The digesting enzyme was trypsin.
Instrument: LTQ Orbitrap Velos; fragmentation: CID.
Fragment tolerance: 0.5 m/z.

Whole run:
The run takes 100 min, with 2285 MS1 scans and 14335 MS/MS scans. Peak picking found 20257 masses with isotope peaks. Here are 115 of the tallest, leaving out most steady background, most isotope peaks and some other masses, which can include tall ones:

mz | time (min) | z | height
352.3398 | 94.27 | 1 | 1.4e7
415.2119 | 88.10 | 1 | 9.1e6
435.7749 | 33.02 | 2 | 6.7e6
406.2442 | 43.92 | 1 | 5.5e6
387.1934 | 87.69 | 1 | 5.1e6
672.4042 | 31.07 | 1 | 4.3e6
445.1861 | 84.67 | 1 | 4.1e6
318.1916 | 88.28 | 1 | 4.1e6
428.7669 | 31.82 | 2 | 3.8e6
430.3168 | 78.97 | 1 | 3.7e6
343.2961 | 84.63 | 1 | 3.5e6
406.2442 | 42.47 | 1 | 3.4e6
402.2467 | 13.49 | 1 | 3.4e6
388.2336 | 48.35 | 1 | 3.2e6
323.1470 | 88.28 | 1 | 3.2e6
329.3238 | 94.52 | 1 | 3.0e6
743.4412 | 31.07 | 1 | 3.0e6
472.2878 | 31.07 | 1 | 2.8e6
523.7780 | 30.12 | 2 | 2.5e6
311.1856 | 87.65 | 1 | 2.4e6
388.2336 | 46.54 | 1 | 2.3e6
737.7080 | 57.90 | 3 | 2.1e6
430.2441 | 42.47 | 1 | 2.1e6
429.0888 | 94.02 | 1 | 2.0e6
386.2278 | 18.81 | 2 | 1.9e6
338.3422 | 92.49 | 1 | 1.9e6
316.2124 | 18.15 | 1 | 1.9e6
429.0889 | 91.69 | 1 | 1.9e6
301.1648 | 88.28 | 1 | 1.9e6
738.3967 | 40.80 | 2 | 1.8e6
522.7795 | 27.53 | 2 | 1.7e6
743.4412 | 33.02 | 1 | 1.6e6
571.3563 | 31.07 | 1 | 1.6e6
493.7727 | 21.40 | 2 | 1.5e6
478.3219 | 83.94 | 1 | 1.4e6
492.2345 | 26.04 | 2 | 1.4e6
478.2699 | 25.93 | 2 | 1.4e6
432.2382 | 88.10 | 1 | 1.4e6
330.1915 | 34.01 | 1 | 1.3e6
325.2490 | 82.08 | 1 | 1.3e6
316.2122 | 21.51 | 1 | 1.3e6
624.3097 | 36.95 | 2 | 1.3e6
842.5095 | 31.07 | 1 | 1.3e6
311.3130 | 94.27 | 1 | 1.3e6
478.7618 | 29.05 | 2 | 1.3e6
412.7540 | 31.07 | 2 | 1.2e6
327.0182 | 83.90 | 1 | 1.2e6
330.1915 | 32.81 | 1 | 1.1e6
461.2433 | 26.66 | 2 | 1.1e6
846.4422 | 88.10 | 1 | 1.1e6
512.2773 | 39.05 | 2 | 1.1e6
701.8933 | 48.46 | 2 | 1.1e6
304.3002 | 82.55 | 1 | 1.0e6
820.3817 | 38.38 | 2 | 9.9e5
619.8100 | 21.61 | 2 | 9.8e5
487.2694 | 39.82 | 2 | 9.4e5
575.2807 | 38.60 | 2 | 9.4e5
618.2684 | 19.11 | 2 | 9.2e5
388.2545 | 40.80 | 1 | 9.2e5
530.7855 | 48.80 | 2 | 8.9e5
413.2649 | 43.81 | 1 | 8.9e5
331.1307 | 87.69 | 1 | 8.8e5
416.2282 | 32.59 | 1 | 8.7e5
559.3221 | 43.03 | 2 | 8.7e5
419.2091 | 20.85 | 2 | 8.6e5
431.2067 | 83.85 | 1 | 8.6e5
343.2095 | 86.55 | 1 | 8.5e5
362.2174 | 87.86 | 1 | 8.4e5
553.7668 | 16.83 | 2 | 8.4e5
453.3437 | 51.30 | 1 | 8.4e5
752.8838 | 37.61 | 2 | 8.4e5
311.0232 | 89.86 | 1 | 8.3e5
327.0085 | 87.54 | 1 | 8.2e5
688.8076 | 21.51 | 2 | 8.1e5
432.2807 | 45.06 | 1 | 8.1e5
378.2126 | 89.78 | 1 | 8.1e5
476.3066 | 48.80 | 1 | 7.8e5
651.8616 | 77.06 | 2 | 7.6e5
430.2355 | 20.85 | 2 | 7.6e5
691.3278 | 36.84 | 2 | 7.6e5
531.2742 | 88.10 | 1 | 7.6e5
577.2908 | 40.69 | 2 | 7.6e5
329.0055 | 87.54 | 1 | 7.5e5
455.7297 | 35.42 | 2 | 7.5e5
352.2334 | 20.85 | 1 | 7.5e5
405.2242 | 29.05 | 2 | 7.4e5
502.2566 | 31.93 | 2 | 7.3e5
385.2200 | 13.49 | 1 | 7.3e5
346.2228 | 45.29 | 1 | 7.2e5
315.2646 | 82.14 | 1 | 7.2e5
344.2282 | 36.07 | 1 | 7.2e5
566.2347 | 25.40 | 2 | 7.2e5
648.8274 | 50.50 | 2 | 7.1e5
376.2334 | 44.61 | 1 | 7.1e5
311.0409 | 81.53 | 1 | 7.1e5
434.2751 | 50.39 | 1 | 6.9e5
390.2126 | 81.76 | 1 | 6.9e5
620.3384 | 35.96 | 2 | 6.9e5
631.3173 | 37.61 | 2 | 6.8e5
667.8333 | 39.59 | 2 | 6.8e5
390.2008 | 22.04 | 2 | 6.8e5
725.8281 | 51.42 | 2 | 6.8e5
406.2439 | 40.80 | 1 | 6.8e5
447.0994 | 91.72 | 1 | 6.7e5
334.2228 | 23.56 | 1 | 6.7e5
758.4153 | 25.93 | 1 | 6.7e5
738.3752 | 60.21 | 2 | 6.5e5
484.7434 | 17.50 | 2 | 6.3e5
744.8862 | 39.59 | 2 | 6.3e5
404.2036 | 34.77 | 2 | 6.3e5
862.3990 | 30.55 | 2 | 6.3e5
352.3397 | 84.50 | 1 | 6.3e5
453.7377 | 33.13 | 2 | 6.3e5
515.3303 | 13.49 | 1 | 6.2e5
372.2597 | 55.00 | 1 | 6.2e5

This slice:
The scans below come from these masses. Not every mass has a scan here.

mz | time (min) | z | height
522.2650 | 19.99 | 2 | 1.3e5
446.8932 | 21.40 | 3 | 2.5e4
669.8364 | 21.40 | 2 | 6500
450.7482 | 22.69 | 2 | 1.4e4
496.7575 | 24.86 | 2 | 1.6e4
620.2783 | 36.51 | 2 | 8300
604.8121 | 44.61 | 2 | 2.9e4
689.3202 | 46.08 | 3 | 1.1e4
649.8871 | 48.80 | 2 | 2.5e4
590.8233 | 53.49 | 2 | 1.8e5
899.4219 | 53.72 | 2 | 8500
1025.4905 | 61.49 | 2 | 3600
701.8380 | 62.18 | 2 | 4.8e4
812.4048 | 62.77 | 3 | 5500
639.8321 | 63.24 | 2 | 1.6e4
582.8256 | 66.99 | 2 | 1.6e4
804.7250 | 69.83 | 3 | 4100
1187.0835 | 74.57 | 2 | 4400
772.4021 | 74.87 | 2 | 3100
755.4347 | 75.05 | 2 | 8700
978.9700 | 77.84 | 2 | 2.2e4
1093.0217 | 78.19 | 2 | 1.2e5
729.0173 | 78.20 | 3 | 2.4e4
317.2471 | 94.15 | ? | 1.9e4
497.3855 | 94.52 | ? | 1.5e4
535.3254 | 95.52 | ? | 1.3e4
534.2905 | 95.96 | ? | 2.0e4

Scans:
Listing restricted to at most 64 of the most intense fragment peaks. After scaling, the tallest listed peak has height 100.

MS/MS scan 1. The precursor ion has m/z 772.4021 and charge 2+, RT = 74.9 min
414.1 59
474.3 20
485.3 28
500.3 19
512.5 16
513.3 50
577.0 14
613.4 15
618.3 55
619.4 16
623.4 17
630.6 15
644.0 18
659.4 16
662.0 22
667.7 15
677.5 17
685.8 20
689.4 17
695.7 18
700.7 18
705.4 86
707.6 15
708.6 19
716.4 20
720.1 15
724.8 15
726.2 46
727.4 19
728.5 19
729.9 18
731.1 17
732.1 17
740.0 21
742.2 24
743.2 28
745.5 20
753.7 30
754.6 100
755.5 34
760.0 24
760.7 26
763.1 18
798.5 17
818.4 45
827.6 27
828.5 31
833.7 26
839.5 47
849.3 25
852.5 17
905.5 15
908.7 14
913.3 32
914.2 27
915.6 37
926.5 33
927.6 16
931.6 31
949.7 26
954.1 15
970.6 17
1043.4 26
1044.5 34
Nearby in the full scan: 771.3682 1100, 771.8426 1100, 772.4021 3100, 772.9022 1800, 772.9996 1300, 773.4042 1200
Peak identities: 618.3 [y6], 705.4 [y7 +S], 818.4 [y8 +L], 931.6 [y9 +I], 1044.5 [y10 +L], 500.3 [b5], 613.4 [b6 +L], 839.5 [b8 +IL], 926.5 [b9 +S], 619.4 [y6 iso1], 927.6 [b9 iso1]
Call: DGDLVLILSGDNANK - 0.90

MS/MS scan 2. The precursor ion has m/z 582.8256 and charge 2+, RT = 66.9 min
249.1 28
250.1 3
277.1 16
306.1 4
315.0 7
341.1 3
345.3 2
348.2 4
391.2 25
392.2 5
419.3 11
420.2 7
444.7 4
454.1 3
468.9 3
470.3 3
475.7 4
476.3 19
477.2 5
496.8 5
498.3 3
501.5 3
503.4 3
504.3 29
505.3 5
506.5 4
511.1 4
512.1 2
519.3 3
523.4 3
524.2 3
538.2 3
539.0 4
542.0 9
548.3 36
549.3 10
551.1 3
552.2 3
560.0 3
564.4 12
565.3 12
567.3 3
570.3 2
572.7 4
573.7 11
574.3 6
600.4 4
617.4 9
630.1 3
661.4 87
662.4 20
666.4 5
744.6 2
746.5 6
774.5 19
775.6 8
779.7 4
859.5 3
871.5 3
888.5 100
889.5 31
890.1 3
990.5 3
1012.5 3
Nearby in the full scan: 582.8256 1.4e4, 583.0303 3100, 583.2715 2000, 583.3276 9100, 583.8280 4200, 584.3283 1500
Peak identities: 306.1 [y2 +MR], 419.3 [y3 +I], 548.3 [y4 +E], 661.4 [y5 +I], 774.5 [y6 +I], 888.5 [y7 +N], 444.7 [y7++], 277.1 [b2 +YI], 391.2 [b3 +N], 504.3 [b4 +I], 617.4 [b5 +I], 746.5 [b6 +E], 859.5 [b7 +I], 990.5 [b8 +M], 871.5 [y7-NH3], 600.4 [b5-NH3], 249.1 [a2], 476.3 [a4], 573.7 [precursor-H2O++], 392.2 [b3 iso1], 505.3 [b4 iso1], 549.3 [y4 iso1], 662.4 [y5 iso1], 775.6 [y6 iso1], 889.5 [y7 iso1]
Call: YINIIEIMR - 0.99

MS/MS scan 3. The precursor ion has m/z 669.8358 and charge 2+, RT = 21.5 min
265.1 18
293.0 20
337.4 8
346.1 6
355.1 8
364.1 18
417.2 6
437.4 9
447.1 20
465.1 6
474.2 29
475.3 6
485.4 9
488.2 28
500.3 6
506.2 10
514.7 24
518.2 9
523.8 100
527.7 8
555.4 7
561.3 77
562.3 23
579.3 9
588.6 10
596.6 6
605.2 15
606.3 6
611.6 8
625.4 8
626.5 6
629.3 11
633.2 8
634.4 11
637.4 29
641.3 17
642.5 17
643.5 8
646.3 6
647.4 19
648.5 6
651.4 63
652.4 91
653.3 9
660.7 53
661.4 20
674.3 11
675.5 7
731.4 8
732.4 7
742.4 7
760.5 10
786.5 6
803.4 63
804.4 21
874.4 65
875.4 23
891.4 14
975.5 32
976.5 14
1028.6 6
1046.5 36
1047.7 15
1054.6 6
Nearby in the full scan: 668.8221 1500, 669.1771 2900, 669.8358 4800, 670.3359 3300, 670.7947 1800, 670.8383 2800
Peak identities: 417.2 [y4], 474.2 [y5 +G], 561.3 [y6 +S], 674.3 [y7 +I], 803.4 [y8 +E], 874.4 [y9 +A], 975.5 [y10 +T], 488.2 [y10++], 1046.5 [y11 +A], 523.8 [y11++], 293.0 [b2 +YE], 364.1 [b3 +A], 465.1 [b4 +T], 1028.6 [y11-H2O], 346.1 [b3-H2O], 447.1 [b4-H2O], 518.2 [b5-H2O], 265.1 [a2], 660.7 [precursor-H2O++], 475.3 [y5 iso1], 562.3 [y6 iso1], 804.4 [y8 iso1], 875.4 [y9 iso1], 976.5 [y10 iso1], 1047.7 [y11 iso1]
Call: YEATAEISGGGKR - 0.99

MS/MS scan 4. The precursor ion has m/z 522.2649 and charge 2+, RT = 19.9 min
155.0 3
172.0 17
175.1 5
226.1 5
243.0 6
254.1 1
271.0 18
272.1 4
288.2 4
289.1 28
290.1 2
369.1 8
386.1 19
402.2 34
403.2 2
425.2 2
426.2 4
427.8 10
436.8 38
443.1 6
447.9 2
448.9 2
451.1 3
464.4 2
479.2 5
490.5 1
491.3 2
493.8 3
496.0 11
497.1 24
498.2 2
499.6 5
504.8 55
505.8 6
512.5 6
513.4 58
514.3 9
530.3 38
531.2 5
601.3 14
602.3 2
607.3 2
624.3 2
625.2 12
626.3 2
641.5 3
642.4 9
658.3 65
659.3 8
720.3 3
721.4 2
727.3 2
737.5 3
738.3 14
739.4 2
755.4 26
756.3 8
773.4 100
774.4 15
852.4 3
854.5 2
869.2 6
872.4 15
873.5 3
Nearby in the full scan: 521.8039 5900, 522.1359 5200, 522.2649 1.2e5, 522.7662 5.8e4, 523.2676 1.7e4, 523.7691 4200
Peak identities: 175.1 [y1 +R], 289.1 [y2 +N], 402.2 [y3 +I], 530.3 [y4 +Q], 601.3 [y5 +A], 658.3 [y6 +G], 773.4 [y7 +D], 872.4 [y8 +V], 436.8 [y8++], 493.8 [y9++ +N], 172.0 [b2 +GN], 271.0 [b3 +V], 386.1 [b4 +D], 443.1 [b5 +G], 642.4 [b7 +AQ], 755.4 [b8 +I], 427.8 [y8-H2O++], 155.0 [b2-NH3], 254.1 [b3-NH3], 369.1 [b4-NH3], 425.2 [b5-H2O], 426.2 [b5-NH3], 497.1 [b6-NH3], 625.2 [b7-NH3], 737.5 [b8-H2O], 738.3 [b8-NH3], 852.4 [b9-NH3], 513.4 [precursor-H2O++], 403.2 [y3 iso1], 498.2 [b6-NH3 iso1], 531.2 [y4 iso1], 602.3 [y5 iso1], 626.3 [b7-NH3 iso1], 659.3 [y6 iso1], 739.4 [b8-NH3 iso1], 774.4 [y7 iso1], 873.5 [y8 iso1]
Call: GNVDGAQINR - 0.99

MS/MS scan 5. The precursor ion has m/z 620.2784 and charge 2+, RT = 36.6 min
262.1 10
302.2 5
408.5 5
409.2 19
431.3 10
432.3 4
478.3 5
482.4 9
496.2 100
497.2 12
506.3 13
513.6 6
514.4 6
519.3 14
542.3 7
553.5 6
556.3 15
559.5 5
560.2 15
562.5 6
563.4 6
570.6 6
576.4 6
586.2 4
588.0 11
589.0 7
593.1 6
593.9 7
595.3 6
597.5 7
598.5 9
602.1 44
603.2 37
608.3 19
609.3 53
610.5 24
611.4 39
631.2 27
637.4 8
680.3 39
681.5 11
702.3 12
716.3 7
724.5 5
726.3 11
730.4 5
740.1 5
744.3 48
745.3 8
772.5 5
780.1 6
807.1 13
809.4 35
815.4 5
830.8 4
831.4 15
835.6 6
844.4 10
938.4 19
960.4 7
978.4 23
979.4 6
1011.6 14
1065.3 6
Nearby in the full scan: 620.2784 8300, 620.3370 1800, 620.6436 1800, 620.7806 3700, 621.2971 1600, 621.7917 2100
Peak identities: 262.1 [y2 +SR], 409.2 [y3 +M[Oxidation]], 496.2 [y4 +S], 609.3 [y5 +I], 680.3 [y6 +A], 809.4 [y7 +E], 938.4 [y8 +E], 519.3 [y9++ +V], 302.2 [b3 +SDV], 431.3 [b4 +E], 560.2 [b5 +E], 631.2 [b6 +A], 744.3 [b7 +I], 831.4 [b8 +S], 978.4 [b9 +M[Oxidation]], 478.3 [y4-H2O], 542.3 [b5-H2O], 726.3 [b7-H2O], 960.4 [b9-H2O], 611.4 [precursor-H2O++], 497.2 [y4 iso1], 681.5 [y6 iso1], 745.3 [b7 iso1], 979.4 [b9 iso1]
Call: SDVEEAISM[Oxidation]SR - 0.99

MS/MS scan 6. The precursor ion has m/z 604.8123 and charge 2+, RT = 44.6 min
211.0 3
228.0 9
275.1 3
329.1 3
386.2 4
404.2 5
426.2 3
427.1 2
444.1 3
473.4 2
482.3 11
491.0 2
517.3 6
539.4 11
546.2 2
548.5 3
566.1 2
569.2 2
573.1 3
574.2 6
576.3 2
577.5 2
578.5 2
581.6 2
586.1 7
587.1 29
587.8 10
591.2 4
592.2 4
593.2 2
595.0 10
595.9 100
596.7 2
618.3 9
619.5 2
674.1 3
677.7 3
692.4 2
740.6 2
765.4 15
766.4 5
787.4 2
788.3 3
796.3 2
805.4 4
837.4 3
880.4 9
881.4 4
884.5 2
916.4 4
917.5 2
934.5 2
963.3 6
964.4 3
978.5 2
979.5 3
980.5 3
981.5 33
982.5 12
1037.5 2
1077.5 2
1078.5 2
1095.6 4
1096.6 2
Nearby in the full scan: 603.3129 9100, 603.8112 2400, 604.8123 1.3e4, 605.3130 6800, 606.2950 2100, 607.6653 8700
Peak identities: 275.1 [y2 +QK], 404.2 [y3 +E], 517.3 [y4 +L], 618.3 [y5 +T], 765.4 [y6 +F], 880.4 [y7 +D], 981.5 [y8 +T], 1095.6 [y9 +N], 228.0 [b2 +IN], 329.1 [b3 +T], 444.1 [b4 +D], 591.2 [b5 +F], 692.4 [b6 +T], 805.4 [b7 +L], 934.5 [b8 +E], 386.2 [y3-H2O], 482.3 [y8-H2O++], 1077.5 [y9-H2O], 1078.5 [y9-NH3], 539.4 [y9-H2O++], 426.2 [b4-H2O], 574.2 [b5-NH3], 787.4 [b7-H2O], 788.3 [b7-NH3], 916.4 [b8-H2O], 595.9 [precursor-H2O++], 619.5 [y5 iso1], 766.4 [y6 iso1], 881.4 [y7 iso1], 982.5 [y8 iso1], 1096.6 [y9 iso1]
Call: INTDFTLEQK - 0.99

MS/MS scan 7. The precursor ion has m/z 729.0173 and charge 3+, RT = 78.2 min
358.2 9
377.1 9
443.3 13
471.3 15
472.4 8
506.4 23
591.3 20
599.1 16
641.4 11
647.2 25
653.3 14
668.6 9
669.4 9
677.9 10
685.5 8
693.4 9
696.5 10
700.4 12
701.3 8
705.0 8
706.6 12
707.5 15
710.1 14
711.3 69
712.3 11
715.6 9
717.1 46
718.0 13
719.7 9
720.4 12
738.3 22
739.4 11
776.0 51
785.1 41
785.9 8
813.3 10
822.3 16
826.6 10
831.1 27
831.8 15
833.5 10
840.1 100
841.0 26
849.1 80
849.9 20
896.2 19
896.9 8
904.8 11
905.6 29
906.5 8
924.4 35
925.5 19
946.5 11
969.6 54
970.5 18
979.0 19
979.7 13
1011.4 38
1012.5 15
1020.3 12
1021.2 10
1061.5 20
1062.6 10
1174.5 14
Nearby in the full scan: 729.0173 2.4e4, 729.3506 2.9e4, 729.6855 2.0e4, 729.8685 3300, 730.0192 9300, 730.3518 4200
Peak identities: 377.1 [y3 +ETK], 591.3 [y5 +DV], 738.3 [y6 +M[Oxidation]], 924.4 [y7 +W], 1011.4 [y8 +S], 506.4 [y8++], 677.9 [y11++ +DDL], 785.1 [y13++ +TL], 849.1 [y14++ +Q], 905.6 [y15++ +I], 979.0 [y16++ +F], 946.5 [b8], 1061.5 [b9 +D], 1174.5 [b10 +L], 969.6 [b16++], 776.0 [y13-H2O++], 358.2 [b3-H2O], 700.4 [b6-H2O], 739.4 [y6 iso1], 925.5 [y7 iso1], 1012.5 [y8 iso1], 1062.6 [b9 iso1]
Call: EVFIQTLDDLSWM[Oxidation]DVETK - 0.99

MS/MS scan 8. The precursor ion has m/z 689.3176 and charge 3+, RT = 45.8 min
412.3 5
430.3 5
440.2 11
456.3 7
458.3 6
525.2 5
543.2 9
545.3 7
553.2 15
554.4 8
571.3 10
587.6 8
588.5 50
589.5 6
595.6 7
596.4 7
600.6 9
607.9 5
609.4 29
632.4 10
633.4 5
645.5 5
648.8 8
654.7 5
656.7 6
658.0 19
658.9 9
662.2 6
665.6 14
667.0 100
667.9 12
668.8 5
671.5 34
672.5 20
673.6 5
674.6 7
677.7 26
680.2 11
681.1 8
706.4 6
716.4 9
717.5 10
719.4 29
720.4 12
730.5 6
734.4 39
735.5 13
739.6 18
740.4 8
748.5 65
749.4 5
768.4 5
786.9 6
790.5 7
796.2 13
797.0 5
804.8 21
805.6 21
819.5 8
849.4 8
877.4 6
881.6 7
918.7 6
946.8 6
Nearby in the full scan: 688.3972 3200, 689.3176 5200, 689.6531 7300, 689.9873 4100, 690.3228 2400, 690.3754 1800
Peak identities: 545.3 [y4], 632.4 [y5 +S], 719.4 [y6 +S], 790.5 [y7 +A], 877.4 [y8 +S], 609.4 [y11++ +PNE], 667.0 [y12++ +D], 748.5 [y13++ +Y], 804.8 [y14++ +L], 458.3 [b4], 571.3 [b5 +L], 734.4 [b6 +Y], 849.4 [b7 +D], 440.2 [b4-H2O], 716.4 [b6-H2O], 665.6 [b12-H2O++], 633.4 [y5 iso1], 720.4 [y6 iso1], 735.5 [b6 iso1]
Call: ETNLLYDPNESASSNQQR - 0.99

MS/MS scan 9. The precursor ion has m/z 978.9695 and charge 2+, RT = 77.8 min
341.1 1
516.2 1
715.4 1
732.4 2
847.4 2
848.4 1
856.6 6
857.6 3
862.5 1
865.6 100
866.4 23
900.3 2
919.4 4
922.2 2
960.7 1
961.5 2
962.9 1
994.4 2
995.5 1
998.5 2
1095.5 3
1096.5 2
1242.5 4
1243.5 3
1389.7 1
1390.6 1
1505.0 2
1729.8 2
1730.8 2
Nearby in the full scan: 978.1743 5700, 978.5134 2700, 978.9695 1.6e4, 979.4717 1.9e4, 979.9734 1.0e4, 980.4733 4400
Peak identities: 516.2 [y4], 732.4 [y6 +SE], 847.4 [y7 +D], 994.4 [y8 +F], 1095.5 [y9 +T], 1242.5 [y10 +F], 1729.8 [y14], 865.6 [y14++], 862.5 [b7], 856.6 [y14-H2O++], 995.5 [y8 iso1], 1096.5 [y9 iso1], 1243.5 [y10 iso1], 1730.8 [y14 iso1]
Call: NIPQDFFTFDSEEIVR - 0.99

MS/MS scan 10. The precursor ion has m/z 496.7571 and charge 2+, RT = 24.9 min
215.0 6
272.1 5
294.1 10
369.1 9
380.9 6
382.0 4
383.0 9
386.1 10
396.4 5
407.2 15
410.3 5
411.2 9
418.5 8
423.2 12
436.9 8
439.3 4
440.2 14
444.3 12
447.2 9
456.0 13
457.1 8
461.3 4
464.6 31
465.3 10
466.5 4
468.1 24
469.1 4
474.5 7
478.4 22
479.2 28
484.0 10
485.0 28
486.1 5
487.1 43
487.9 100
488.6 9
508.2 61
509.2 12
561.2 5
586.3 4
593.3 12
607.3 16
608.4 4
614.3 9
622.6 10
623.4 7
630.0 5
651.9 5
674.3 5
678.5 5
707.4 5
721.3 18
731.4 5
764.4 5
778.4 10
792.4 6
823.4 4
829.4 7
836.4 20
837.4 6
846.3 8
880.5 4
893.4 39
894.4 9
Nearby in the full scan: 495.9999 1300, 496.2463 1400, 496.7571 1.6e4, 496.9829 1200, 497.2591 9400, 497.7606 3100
Peak identities: 294.1 [y2 +M[Oxidation]K], 407.2 [y3 +L], 508.2 [y4 +T], 607.3 [y5 +V], 721.3 [y6 +N], 836.4 [y7 +D], 893.4 [y8 +G], 447.2 [y8++], 272.1 [b3 +VGD], 386.1 [b4 +N], 485.0 [b5 +V], 586.3 [b6 +T], 846.3 [b8 +LM[Oxidation]], 369.1 [b4-NH3], 468.1 [b5-NH3], 829.4 [b8-NH3], 487.9 [precursor-H2O++], 469.1 [b5-NH3 iso1], 486.1 [b5 iso1], 509.2 [y4 iso1], 608.4 [y5 iso1], 837.4 [y7 iso1], 894.4 [y8 iso1]
Call: VGDNVTLM[Oxidation]K - 0.99

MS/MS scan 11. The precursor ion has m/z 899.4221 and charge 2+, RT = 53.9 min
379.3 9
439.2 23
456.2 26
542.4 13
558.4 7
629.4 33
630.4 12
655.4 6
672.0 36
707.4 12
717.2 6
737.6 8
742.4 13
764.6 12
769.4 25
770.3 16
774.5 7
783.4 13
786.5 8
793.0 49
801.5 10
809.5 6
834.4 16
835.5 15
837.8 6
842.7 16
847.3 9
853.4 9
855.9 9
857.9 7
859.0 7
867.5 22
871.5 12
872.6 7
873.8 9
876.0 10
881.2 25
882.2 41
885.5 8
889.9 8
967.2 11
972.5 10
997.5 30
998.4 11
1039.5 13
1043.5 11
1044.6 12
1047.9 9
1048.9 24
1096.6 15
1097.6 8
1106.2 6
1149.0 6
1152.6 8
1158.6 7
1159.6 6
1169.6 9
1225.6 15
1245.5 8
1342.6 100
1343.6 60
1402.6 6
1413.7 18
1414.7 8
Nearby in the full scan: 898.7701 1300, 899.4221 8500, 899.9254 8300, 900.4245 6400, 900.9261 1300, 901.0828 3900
Peak identities: 379.3 [y3 +FGR], 542.4 [y4 +Y], 629.4 [y5 +S], 742.4 [y6 +L], 871.5 [y7 +E], 972.5 [y8 +T], 1043.5 [y9 +A], 1158.6 [y10 +D], 1245.5 [y11 +S], 1342.6 [y12 +P], 672.0 [y12++], 1413.7 [y13 +A], 707.4 [y13++], 764.6 [y14++ +N], 793.0 [y15++ +G], 842.7 [y16++ +V], 456.2 [b5], 1169.6 [b12], 853.4 [y7-H2O], 439.2 [b5-NH3], 1039.5 [b11-NH3], 1152.6 [b12-NH3], 1402.6 [b14-NH3], 630.4 [y5 iso1], 872.6 [y7 iso1], 1159.6 [y10 iso1], 1343.6 [y12 iso1], 1414.7 [y13 iso1]
Call: NVGNAPSDATELSYFGR - 0.99

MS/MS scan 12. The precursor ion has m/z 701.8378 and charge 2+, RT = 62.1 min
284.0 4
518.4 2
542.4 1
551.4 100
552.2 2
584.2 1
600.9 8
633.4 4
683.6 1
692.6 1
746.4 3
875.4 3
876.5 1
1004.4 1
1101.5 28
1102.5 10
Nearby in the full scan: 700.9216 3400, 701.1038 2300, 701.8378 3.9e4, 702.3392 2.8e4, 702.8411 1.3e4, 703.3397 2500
Peak identities: 633.4 [y5], 746.4 [y6 +L], 875.4 [y7 +E], 1101.5 [y9 +PE], 551.4 [y9++], 600.9 [y10++ +V], 284.0 [b3-H2O], 876.5 [y7 iso1], 1102.5 [y9 iso1]
Call: DSVPEELDEITR - 0.99

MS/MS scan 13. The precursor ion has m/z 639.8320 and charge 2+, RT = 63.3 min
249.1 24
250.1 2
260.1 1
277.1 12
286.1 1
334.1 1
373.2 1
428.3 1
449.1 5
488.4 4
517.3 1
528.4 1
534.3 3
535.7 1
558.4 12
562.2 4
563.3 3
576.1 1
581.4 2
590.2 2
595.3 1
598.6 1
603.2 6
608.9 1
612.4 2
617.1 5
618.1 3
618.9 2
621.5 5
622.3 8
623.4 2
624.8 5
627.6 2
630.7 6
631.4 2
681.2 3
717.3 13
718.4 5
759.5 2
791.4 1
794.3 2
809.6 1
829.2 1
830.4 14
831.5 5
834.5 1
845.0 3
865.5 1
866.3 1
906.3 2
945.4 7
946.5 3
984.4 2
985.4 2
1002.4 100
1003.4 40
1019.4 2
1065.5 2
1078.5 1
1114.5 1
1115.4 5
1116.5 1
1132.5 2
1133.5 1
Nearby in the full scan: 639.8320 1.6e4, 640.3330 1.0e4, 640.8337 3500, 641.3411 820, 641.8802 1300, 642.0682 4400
Peak identities: 488.4 [y4], 603.2 [y5 +D], 717.3 [y6 +N], 830.4 [y7 +L], 945.4 [y8 +D], 1002.4 [y9 +G], 558.4 [y10++ +L], 277.1 [b2 +YL], 449.1 [b4 +GD], 562.2 [b5 +L], 906.3 [b8 +NDD], 984.4 [y9-H2O], 249.1 [a2], 534.3 [a5], 630.7 [precursor-H2O++], 718.4 [y6 iso1], 831.5 [y7 iso1], 946.5 [y8 iso1], 1003.4 [y9 iso1]
Call: YLGDLNDDLLK - 0.99

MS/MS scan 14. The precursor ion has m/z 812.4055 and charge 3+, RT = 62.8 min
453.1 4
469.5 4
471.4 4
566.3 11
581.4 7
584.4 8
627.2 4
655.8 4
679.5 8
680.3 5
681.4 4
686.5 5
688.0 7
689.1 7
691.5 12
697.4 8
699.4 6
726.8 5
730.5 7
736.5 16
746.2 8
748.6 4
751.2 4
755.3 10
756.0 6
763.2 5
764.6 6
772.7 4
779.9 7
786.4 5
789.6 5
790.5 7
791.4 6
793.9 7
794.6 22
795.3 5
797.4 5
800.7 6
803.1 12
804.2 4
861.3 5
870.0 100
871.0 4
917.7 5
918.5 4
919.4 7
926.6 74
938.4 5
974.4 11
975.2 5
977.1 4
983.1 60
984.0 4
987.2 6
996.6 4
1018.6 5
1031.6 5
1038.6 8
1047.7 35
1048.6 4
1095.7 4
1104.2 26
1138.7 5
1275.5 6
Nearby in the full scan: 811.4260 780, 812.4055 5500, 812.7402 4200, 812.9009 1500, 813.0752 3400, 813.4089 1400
Peak identities: 581.4 [y5], 938.4 [y8 +KND], 1138.7 [y10 +SI], 691.5 [y13++ +GAD], 755.3 [y15++ +GA], 870.0 [y17++ +DN], 983.1 [y19++ +LL], 1047.7 [y20++ +E], 1104.2 [y21++ +L], 736.5 [y21+++], 471.4 [b4], 584.4 [b5 +L], 697.4 [b6 +L], 566.3 [b5-H2O], 679.5 [b6-H2O], 794.6 [b7-H2O], 926.6 [b8 or y18++], 974.4 [y19-H2O++ or y19-NH3++], 680.3 [b6-H2O iso1]
Call: EVLELLDNGAGADSIKNDGVYSR - 0.99

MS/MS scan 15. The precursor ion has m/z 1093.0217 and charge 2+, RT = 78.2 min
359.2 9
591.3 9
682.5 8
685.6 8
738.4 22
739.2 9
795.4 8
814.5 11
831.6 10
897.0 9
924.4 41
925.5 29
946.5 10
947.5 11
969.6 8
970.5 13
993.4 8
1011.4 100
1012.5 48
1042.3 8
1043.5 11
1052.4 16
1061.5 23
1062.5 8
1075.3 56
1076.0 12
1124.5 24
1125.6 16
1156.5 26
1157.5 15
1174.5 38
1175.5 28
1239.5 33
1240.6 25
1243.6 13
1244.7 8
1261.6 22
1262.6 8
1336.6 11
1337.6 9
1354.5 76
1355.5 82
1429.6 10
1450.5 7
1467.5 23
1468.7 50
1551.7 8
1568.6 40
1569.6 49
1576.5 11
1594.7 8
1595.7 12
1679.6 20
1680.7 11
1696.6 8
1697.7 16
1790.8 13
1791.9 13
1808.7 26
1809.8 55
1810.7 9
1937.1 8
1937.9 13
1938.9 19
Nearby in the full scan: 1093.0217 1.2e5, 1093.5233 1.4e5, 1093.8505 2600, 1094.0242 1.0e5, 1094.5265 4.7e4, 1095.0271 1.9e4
Same neutral mass as scan 7, at another charge and at about the same time. Shared peaks include that scan's b8, b9, b10, y5, y6, y7 and y8.
Peak identities: 591.3 [y5], 738.4 [y6 +M[Oxidation]], 924.4 [y7 +W], 1011.4 [y8 +S], 1124.5 [y9 +L], 1239.5 [y10 +D], 1354.5 [y11 +D], 1467.5 [y12 +L], 1568.6 [y13 +T], 1696.6 [y14 +Q], 1809.8 [y15 +I], 831.6 [b7], 946.5 [b8 +D], 1061.5 [b9 +D], 1174.5 [b10 +L], 1261.6 [b11 +S], 1594.7 [b13 +WM[Oxidation]], 1808.7 [b15 +DV], 1937.9 [b16 +E], 993.4 [y8-H2O], 1336.6 [y11-H2O], 1450.5 [y12-NH3], 1551.7 [y13-NH3], 1679.6 [y14-NH3], 1938.9 [y16-H2O], 814.5 [b7-NH3], 1043.5 [b9-H2O], 1156.5 [b10-H2O], 1243.6 [b11-H2O], 1429.6 [b12-H2O], 1576.5 [b13-H2O], 1790.8 [b15-H2O], 359.2 [y3-H2O or b3-NH3], 739.2 [y6 iso1], 925.5 [y7 iso1], 1012.5 [y8 iso1], 1062.5 [b9 iso1], 1125.6 [y9 iso1], 1175.5 [b10 iso1], 1240.6 [y10 iso1], 1262.6 [b11 iso1], 1337.6 [y11-H2O iso1], 1569.6 [y13 iso1], 1680.7 [y14-NH3 iso1], 1791.9 [b15-H2O iso1], 1810.7 [y15 iso1]
Call: EVFIQTLDDLSWM[Oxidation]DVETK - 0.99

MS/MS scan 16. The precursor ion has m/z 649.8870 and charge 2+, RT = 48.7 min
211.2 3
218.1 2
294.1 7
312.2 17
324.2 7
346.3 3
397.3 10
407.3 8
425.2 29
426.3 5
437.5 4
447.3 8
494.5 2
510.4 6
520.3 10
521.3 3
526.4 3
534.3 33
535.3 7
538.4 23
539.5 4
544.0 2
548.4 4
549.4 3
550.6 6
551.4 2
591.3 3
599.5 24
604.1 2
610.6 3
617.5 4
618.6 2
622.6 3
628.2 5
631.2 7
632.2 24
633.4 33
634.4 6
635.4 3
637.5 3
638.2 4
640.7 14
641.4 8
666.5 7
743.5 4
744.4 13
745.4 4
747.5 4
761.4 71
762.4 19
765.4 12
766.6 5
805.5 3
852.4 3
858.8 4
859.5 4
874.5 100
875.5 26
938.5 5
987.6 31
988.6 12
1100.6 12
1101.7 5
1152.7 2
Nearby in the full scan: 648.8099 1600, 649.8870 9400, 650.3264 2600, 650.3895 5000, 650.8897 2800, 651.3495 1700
Peak identities: 218.1 [y2 +AK], 346.3 [y4 +GA], 447.3 [y5 +T], 534.3 [y6 +S], 633.4 [y7 +V], 761.4 [y8 +Q], 874.5 [y9 +I], 987.6 [y10 +L], 494.5 [y10++], 1100.6 [y11 +L], 599.5 [y12++ +P], 312.2 [b3 +TPL], 425.2 [b4 +L], 538.4 [b5 +I], 666.5 [b6 +Q], 765.4 [b7 +V], 852.4 [b8 +S], 1152.7 [b12], 743.5 [y8-H2O], 744.4 [y8-NH3], 294.1 [b3-H2O], 407.3 [b4-H2O], 520.3 [b5-H2O], 747.5 [b7-H2O], 397.3 [a4], 510.4 [a5], 640.7 [precursor-H2O++], 426.3 [b4 iso1], 535.3 [y6 iso1], 539.5 [b5 iso1], 634.4 [y7 iso1], 745.4 [y8-NH3 iso1], 762.4 [y8 iso1], 766.6 [b7 iso1], 875.5 [y9 iso1], 988.6 [y10 iso1], 1101.7 [y11 iso1]
Call: TPLLIQVSTGAAK - 0.99

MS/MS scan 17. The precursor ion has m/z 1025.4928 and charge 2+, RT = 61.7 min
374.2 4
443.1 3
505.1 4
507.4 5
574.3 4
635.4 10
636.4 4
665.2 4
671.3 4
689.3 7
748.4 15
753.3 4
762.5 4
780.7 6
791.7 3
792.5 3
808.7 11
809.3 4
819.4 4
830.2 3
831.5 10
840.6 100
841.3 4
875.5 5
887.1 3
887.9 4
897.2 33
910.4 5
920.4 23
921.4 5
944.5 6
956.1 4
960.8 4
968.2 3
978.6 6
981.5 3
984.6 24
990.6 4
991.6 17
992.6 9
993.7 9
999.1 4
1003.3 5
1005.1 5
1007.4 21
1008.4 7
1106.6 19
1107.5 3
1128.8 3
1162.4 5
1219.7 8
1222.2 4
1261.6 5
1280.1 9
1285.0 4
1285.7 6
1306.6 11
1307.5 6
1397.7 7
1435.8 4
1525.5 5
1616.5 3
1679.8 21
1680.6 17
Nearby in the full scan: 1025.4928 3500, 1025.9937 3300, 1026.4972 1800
Peak identities: 507.4 [y5], 635.4 [y7 +GA], 748.4 [y8 +I], 920.4 [y10 +GD], 991.6 [y11 +A], 1106.6 [y12 +D], 1219.7 [y13 +I], 1306.6 [y14 +S], 1435.8 [y15 +E], 1679.8 [y17 +PM[Oxidation]], 840.6 [y17++], 897.2 [y18++ +I], 944.5 [b8], 1285.7 [b12-NH3], 1397.7 [b13-H2O], 831.5 [b7 or y17-H2O++], 636.4 [y7 iso1], 921.4 [y10 iso1], 992.6 [y11 iso1], 1107.5 [y12 iso1], 1307.5 [y14 iso1], 1680.6 [y17 iso1]
Call: QEIPM[Oxidation]ESIDAGDIGAGVGFK - 0.99

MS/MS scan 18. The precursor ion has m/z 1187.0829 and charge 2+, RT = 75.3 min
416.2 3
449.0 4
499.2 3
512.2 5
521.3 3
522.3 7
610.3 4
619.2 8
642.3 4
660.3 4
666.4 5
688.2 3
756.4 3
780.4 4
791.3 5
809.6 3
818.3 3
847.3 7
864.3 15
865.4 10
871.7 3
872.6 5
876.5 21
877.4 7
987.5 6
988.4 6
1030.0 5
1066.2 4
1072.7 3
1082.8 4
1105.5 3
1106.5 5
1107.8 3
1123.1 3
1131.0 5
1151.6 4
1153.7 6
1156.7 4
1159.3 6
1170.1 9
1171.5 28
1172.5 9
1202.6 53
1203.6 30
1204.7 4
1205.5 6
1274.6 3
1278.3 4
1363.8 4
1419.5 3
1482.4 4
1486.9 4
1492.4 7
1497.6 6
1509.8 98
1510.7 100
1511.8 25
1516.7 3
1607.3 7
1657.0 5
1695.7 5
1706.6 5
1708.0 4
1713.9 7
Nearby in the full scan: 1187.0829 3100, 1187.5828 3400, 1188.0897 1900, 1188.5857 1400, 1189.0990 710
Peak identities: 666.4 [y6], 876.5 [y8 +PI], 1105.5 [y10 +TQ], 1202.6 [y11 +P], 1509.8 [y14 +PPI], 1657.0 [y15 +F], 1713.9 [y16 +G], 660.3 [b7], 864.3 [b9 +GF], 1171.5 [b12 +PPI], 1497.6 [b15 +PTQ], 1708.0 [b17 +PI], 987.5 [y9-NH3], 642.3 [b7-H2O], 1153.7 [b12-H2O], 865.4 [b9 iso1], 877.4 [y8 iso1], 1172.5 [b12 iso1], 1203.6 [y11 iso1], 1510.7 [y14 iso1]
Call: LDSADASGFPPIPTQPIGFEDAK - 0.90

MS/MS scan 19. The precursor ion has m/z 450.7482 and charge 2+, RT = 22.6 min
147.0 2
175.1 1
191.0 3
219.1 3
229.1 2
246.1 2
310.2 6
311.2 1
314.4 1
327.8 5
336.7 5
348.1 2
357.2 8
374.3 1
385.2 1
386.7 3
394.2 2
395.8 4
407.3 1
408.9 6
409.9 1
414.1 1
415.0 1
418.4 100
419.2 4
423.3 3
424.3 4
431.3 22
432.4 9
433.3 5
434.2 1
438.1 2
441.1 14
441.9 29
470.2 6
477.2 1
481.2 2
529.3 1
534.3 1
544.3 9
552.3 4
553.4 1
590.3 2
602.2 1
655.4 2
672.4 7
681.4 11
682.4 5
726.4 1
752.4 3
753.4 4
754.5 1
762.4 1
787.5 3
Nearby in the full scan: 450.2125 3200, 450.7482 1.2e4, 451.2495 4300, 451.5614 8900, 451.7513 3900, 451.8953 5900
Peak identities: 431.3 [y4], 544.3 [y5 +L], 672.4 [y6 +Q], 336.7 [y6++], 787.5 [y7 +D], 357.2 [b3 +IDQ], 470.2 [b4 +L], 441.9 [precursor-H2O++], 432.4 [y4 iso1]
Call: IDQLGQAR - 0.99

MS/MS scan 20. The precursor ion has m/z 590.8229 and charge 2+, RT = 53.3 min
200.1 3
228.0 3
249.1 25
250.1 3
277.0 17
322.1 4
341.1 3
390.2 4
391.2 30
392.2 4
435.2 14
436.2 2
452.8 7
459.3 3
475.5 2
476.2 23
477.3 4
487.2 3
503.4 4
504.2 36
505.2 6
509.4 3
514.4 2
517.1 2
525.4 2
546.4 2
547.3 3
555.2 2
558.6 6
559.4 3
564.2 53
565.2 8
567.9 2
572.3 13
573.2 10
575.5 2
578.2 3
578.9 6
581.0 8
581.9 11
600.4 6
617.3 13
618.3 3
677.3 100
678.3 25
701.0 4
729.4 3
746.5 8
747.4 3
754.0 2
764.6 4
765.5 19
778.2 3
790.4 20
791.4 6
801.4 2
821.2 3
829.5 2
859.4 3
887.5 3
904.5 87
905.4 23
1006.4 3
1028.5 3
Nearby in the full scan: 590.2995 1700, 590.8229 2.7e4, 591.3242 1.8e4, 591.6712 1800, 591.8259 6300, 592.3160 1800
Compared with scan 2, this peptide measures about 15.99 Da heavier. The peaks in common include scan 2's b2, b3, b4, b5, b6 and b7. Moved by the same mass: that scan's b8 to 1006.4, y2 to 322.1, y3 to 435.2, y4 to 564.2, y5 to 677.3.
Peak identities: 322.1 [y2 +M[Oxidation]R], 435.2 [y3 +I], 564.2 [y4 +E], 677.3 [y5 +I], 790.4 [y6 +I], 904.5 [y7 +N], 452.8 [y7++], 277.0 [b2 +YI], 391.2 [b3 +N], 504.2 [b4 +I], 617.3 [b5 +I], 746.5 [b6 +E], 859.4 [b7 +I], 1006.4 [b8 +M[Oxidation]], 546.4 [y4-H2O], 487.2 [b4-NH3], 600.4 [b5-NH3], 729.4 [b6-NH3], 249.1 [a2], 476.2 [a4], 581.9 [precursor-H2O++], 392.2 [b3 iso1], 436.2 [y3 iso1], 505.2 [b4 iso1], 565.2 [y4 iso1], 618.3 [b5 iso1], 678.3 [y5 iso1], 747.4 [b6 iso1], 791.4 [y6 iso1], 905.4 [y7 iso1]
Call: YINIIEIM[Oxidation]R - 0.99

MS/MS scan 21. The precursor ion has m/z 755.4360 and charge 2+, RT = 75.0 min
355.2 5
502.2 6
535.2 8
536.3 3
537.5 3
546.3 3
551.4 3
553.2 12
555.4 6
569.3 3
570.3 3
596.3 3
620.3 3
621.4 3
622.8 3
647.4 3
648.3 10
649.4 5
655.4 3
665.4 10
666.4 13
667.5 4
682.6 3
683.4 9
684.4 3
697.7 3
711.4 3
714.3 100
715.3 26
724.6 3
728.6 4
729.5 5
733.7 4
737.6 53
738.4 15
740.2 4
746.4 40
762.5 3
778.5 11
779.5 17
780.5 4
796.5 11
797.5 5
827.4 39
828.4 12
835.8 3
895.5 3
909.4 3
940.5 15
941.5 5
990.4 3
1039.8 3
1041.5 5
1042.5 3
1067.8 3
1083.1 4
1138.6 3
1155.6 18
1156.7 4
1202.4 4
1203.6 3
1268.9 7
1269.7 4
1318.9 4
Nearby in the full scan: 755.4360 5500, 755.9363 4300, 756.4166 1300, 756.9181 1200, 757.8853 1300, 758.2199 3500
Peak identities: 502.2 [y4], 714.3 [y6 +PD], 827.4 [y7 +I], 940.5 [y8 +L], 1155.6 [y10 +NT], 355.2 [b3 +QLI], 683.4 [b6 +NTL], 796.5 [b7 +I], 1138.6 [y10-NH3], 553.2 [b5-NH3], 665.4 [b6-H2O], 666.4 [b6-NH3], 778.5 [b7-H2O], 779.5 [b7-NH3], 655.4 [a6], 746.4 [precursor-H2O++], 667.5 [b6-NH3 iso1], 684.4 [b6 iso1], 715.3 [y6 iso1], 780.5 [b7-NH3 iso1], 797.5 [b7 iso1], 828.4 [y7 iso1], 941.5 [y8 iso1], 1156.7 [y10 iso1]
Call: QLINTLIPDIVDR - 0.99

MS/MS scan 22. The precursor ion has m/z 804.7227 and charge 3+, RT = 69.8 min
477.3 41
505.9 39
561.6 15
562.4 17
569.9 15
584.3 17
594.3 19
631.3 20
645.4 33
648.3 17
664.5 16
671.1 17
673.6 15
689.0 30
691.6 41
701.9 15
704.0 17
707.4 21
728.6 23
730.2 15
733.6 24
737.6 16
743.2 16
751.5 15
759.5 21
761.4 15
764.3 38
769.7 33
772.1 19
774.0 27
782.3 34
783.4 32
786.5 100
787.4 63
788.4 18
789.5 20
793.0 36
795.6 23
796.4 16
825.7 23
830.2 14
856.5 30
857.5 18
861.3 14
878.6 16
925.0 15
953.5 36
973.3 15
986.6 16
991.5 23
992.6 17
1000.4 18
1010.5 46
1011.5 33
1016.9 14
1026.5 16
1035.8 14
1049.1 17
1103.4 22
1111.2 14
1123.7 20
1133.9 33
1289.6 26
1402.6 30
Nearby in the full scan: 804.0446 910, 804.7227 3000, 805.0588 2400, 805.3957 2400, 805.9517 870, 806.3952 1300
Peak identities: 645.4 [y6], 759.5 [y7 +N], 856.5 [y8 +P], 953.5 [y9 +P], 477.3 [y9++], 1010.5 [y10 +G], 505.9 [y10++], 1123.7 [y11 +I], 562.4 [y11++], 1026.5 [y19++], 1103.4 [b10], 1289.6 [b11 +W], 1402.6 [b12 +I], 701.9 [b12++], 1133.9 [b21++], 704.0 [y13-H2O++], 857.5 [y8 iso1], 1011.5 [y10 iso1]
Call: NFVNGQDVNDWIGPPNNN[Deamidated]GVIK - 0.65; else NFVNGQDVNDWIGPPNN[Deamidated]NGVIK - 0.10; else NFVNGQDVNDWIGPPN[Deamidated]NNGVIK - 0.10
Same sequence; the site is what is uncertain.

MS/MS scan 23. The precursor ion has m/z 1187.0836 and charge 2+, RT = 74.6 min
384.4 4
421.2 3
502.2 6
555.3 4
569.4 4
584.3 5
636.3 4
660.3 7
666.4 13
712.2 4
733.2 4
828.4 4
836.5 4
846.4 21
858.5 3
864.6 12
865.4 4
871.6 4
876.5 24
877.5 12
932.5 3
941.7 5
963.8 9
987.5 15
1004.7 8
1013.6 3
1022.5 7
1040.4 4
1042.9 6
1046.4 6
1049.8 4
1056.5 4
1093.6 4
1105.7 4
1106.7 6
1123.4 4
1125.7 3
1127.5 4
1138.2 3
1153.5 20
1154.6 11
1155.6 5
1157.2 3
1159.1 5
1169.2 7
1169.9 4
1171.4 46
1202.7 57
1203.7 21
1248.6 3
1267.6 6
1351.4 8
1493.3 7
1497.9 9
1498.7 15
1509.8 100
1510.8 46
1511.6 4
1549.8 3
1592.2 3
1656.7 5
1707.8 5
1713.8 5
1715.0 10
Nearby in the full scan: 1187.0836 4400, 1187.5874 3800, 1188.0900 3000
Same precursor as scan 18. The peaks in common include that scan's b12, b15, b17, y6, y8, y10, y11 and y14.
Peak identities: 666.4 [y6], 876.5 [y8 +PI], 1004.7 [y9 +Q], 1105.7 [y10 +T], 1202.7 [y11 +P], 1509.8 [y14 +PPI], 502.2 [b5], 660.3 [b7 +AS], 864.6 [b9 +GF], 1171.4 [b12 +PPI], 1497.9 [b15 +PTQ], 1707.8 [b17 +PI], 858.5 [y8-H2O], 987.5 [y9-NH3], 555.3 [b6-H2O], 846.4 [b9-H2O], 1153.5 [b12-H2O], 836.5 [a9], 877.5 [y8 iso1], 1154.6 [b12-H2O iso1], 1203.7 [y11 iso1], 1510.8 [y14 iso1]
Call: LDSADASGFPPIPTQPIGFEDAK - 0.90

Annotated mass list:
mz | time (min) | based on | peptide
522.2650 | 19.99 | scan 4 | GNVDGAQINR
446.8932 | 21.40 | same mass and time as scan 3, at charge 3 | YEATAEISGGGKR
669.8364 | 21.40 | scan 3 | YEATAEISGGGKR
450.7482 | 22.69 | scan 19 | IDQLGQAR
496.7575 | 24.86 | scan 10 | VGDNVTLM[Oxidation]K
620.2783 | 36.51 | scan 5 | SDVEEAISM[Oxidation]SR
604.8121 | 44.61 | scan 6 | INTDFTLEQK
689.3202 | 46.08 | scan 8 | ETNLLYDPNESASSNQQR
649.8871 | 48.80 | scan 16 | TPLLIQVSTGAAK
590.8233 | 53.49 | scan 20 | YINIIEIM[Oxidation]R
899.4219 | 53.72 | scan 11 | NVGNAPSDATELSYFGR
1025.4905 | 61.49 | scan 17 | QEIPM[Oxidation]ESIDAGDIGAGVGFK
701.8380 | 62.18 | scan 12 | DSVPEELDEITR
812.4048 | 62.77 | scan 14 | EVLELLDNGAGADSIKNDGVYSR
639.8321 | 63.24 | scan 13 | YLGDLNDDLLK
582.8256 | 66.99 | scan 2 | YINIIEIMR
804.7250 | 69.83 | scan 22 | NFVNGQDVNDWIGPPNNN[Deamidated]GVIK (site uncertain)
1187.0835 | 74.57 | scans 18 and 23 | LDSADASGFPPIPTQPIGFEDAK
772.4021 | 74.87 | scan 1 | DGDLVLILSGDNANK
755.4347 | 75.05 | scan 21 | QLINTLIPDIVDR
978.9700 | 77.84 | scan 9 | NIPQDFFTFDSEEIVR
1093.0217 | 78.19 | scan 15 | EVFIQTLDDLSWM[Oxidation]DVETK
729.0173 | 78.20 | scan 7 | EVFIQTLDDLSWM[Oxidation]DVETK
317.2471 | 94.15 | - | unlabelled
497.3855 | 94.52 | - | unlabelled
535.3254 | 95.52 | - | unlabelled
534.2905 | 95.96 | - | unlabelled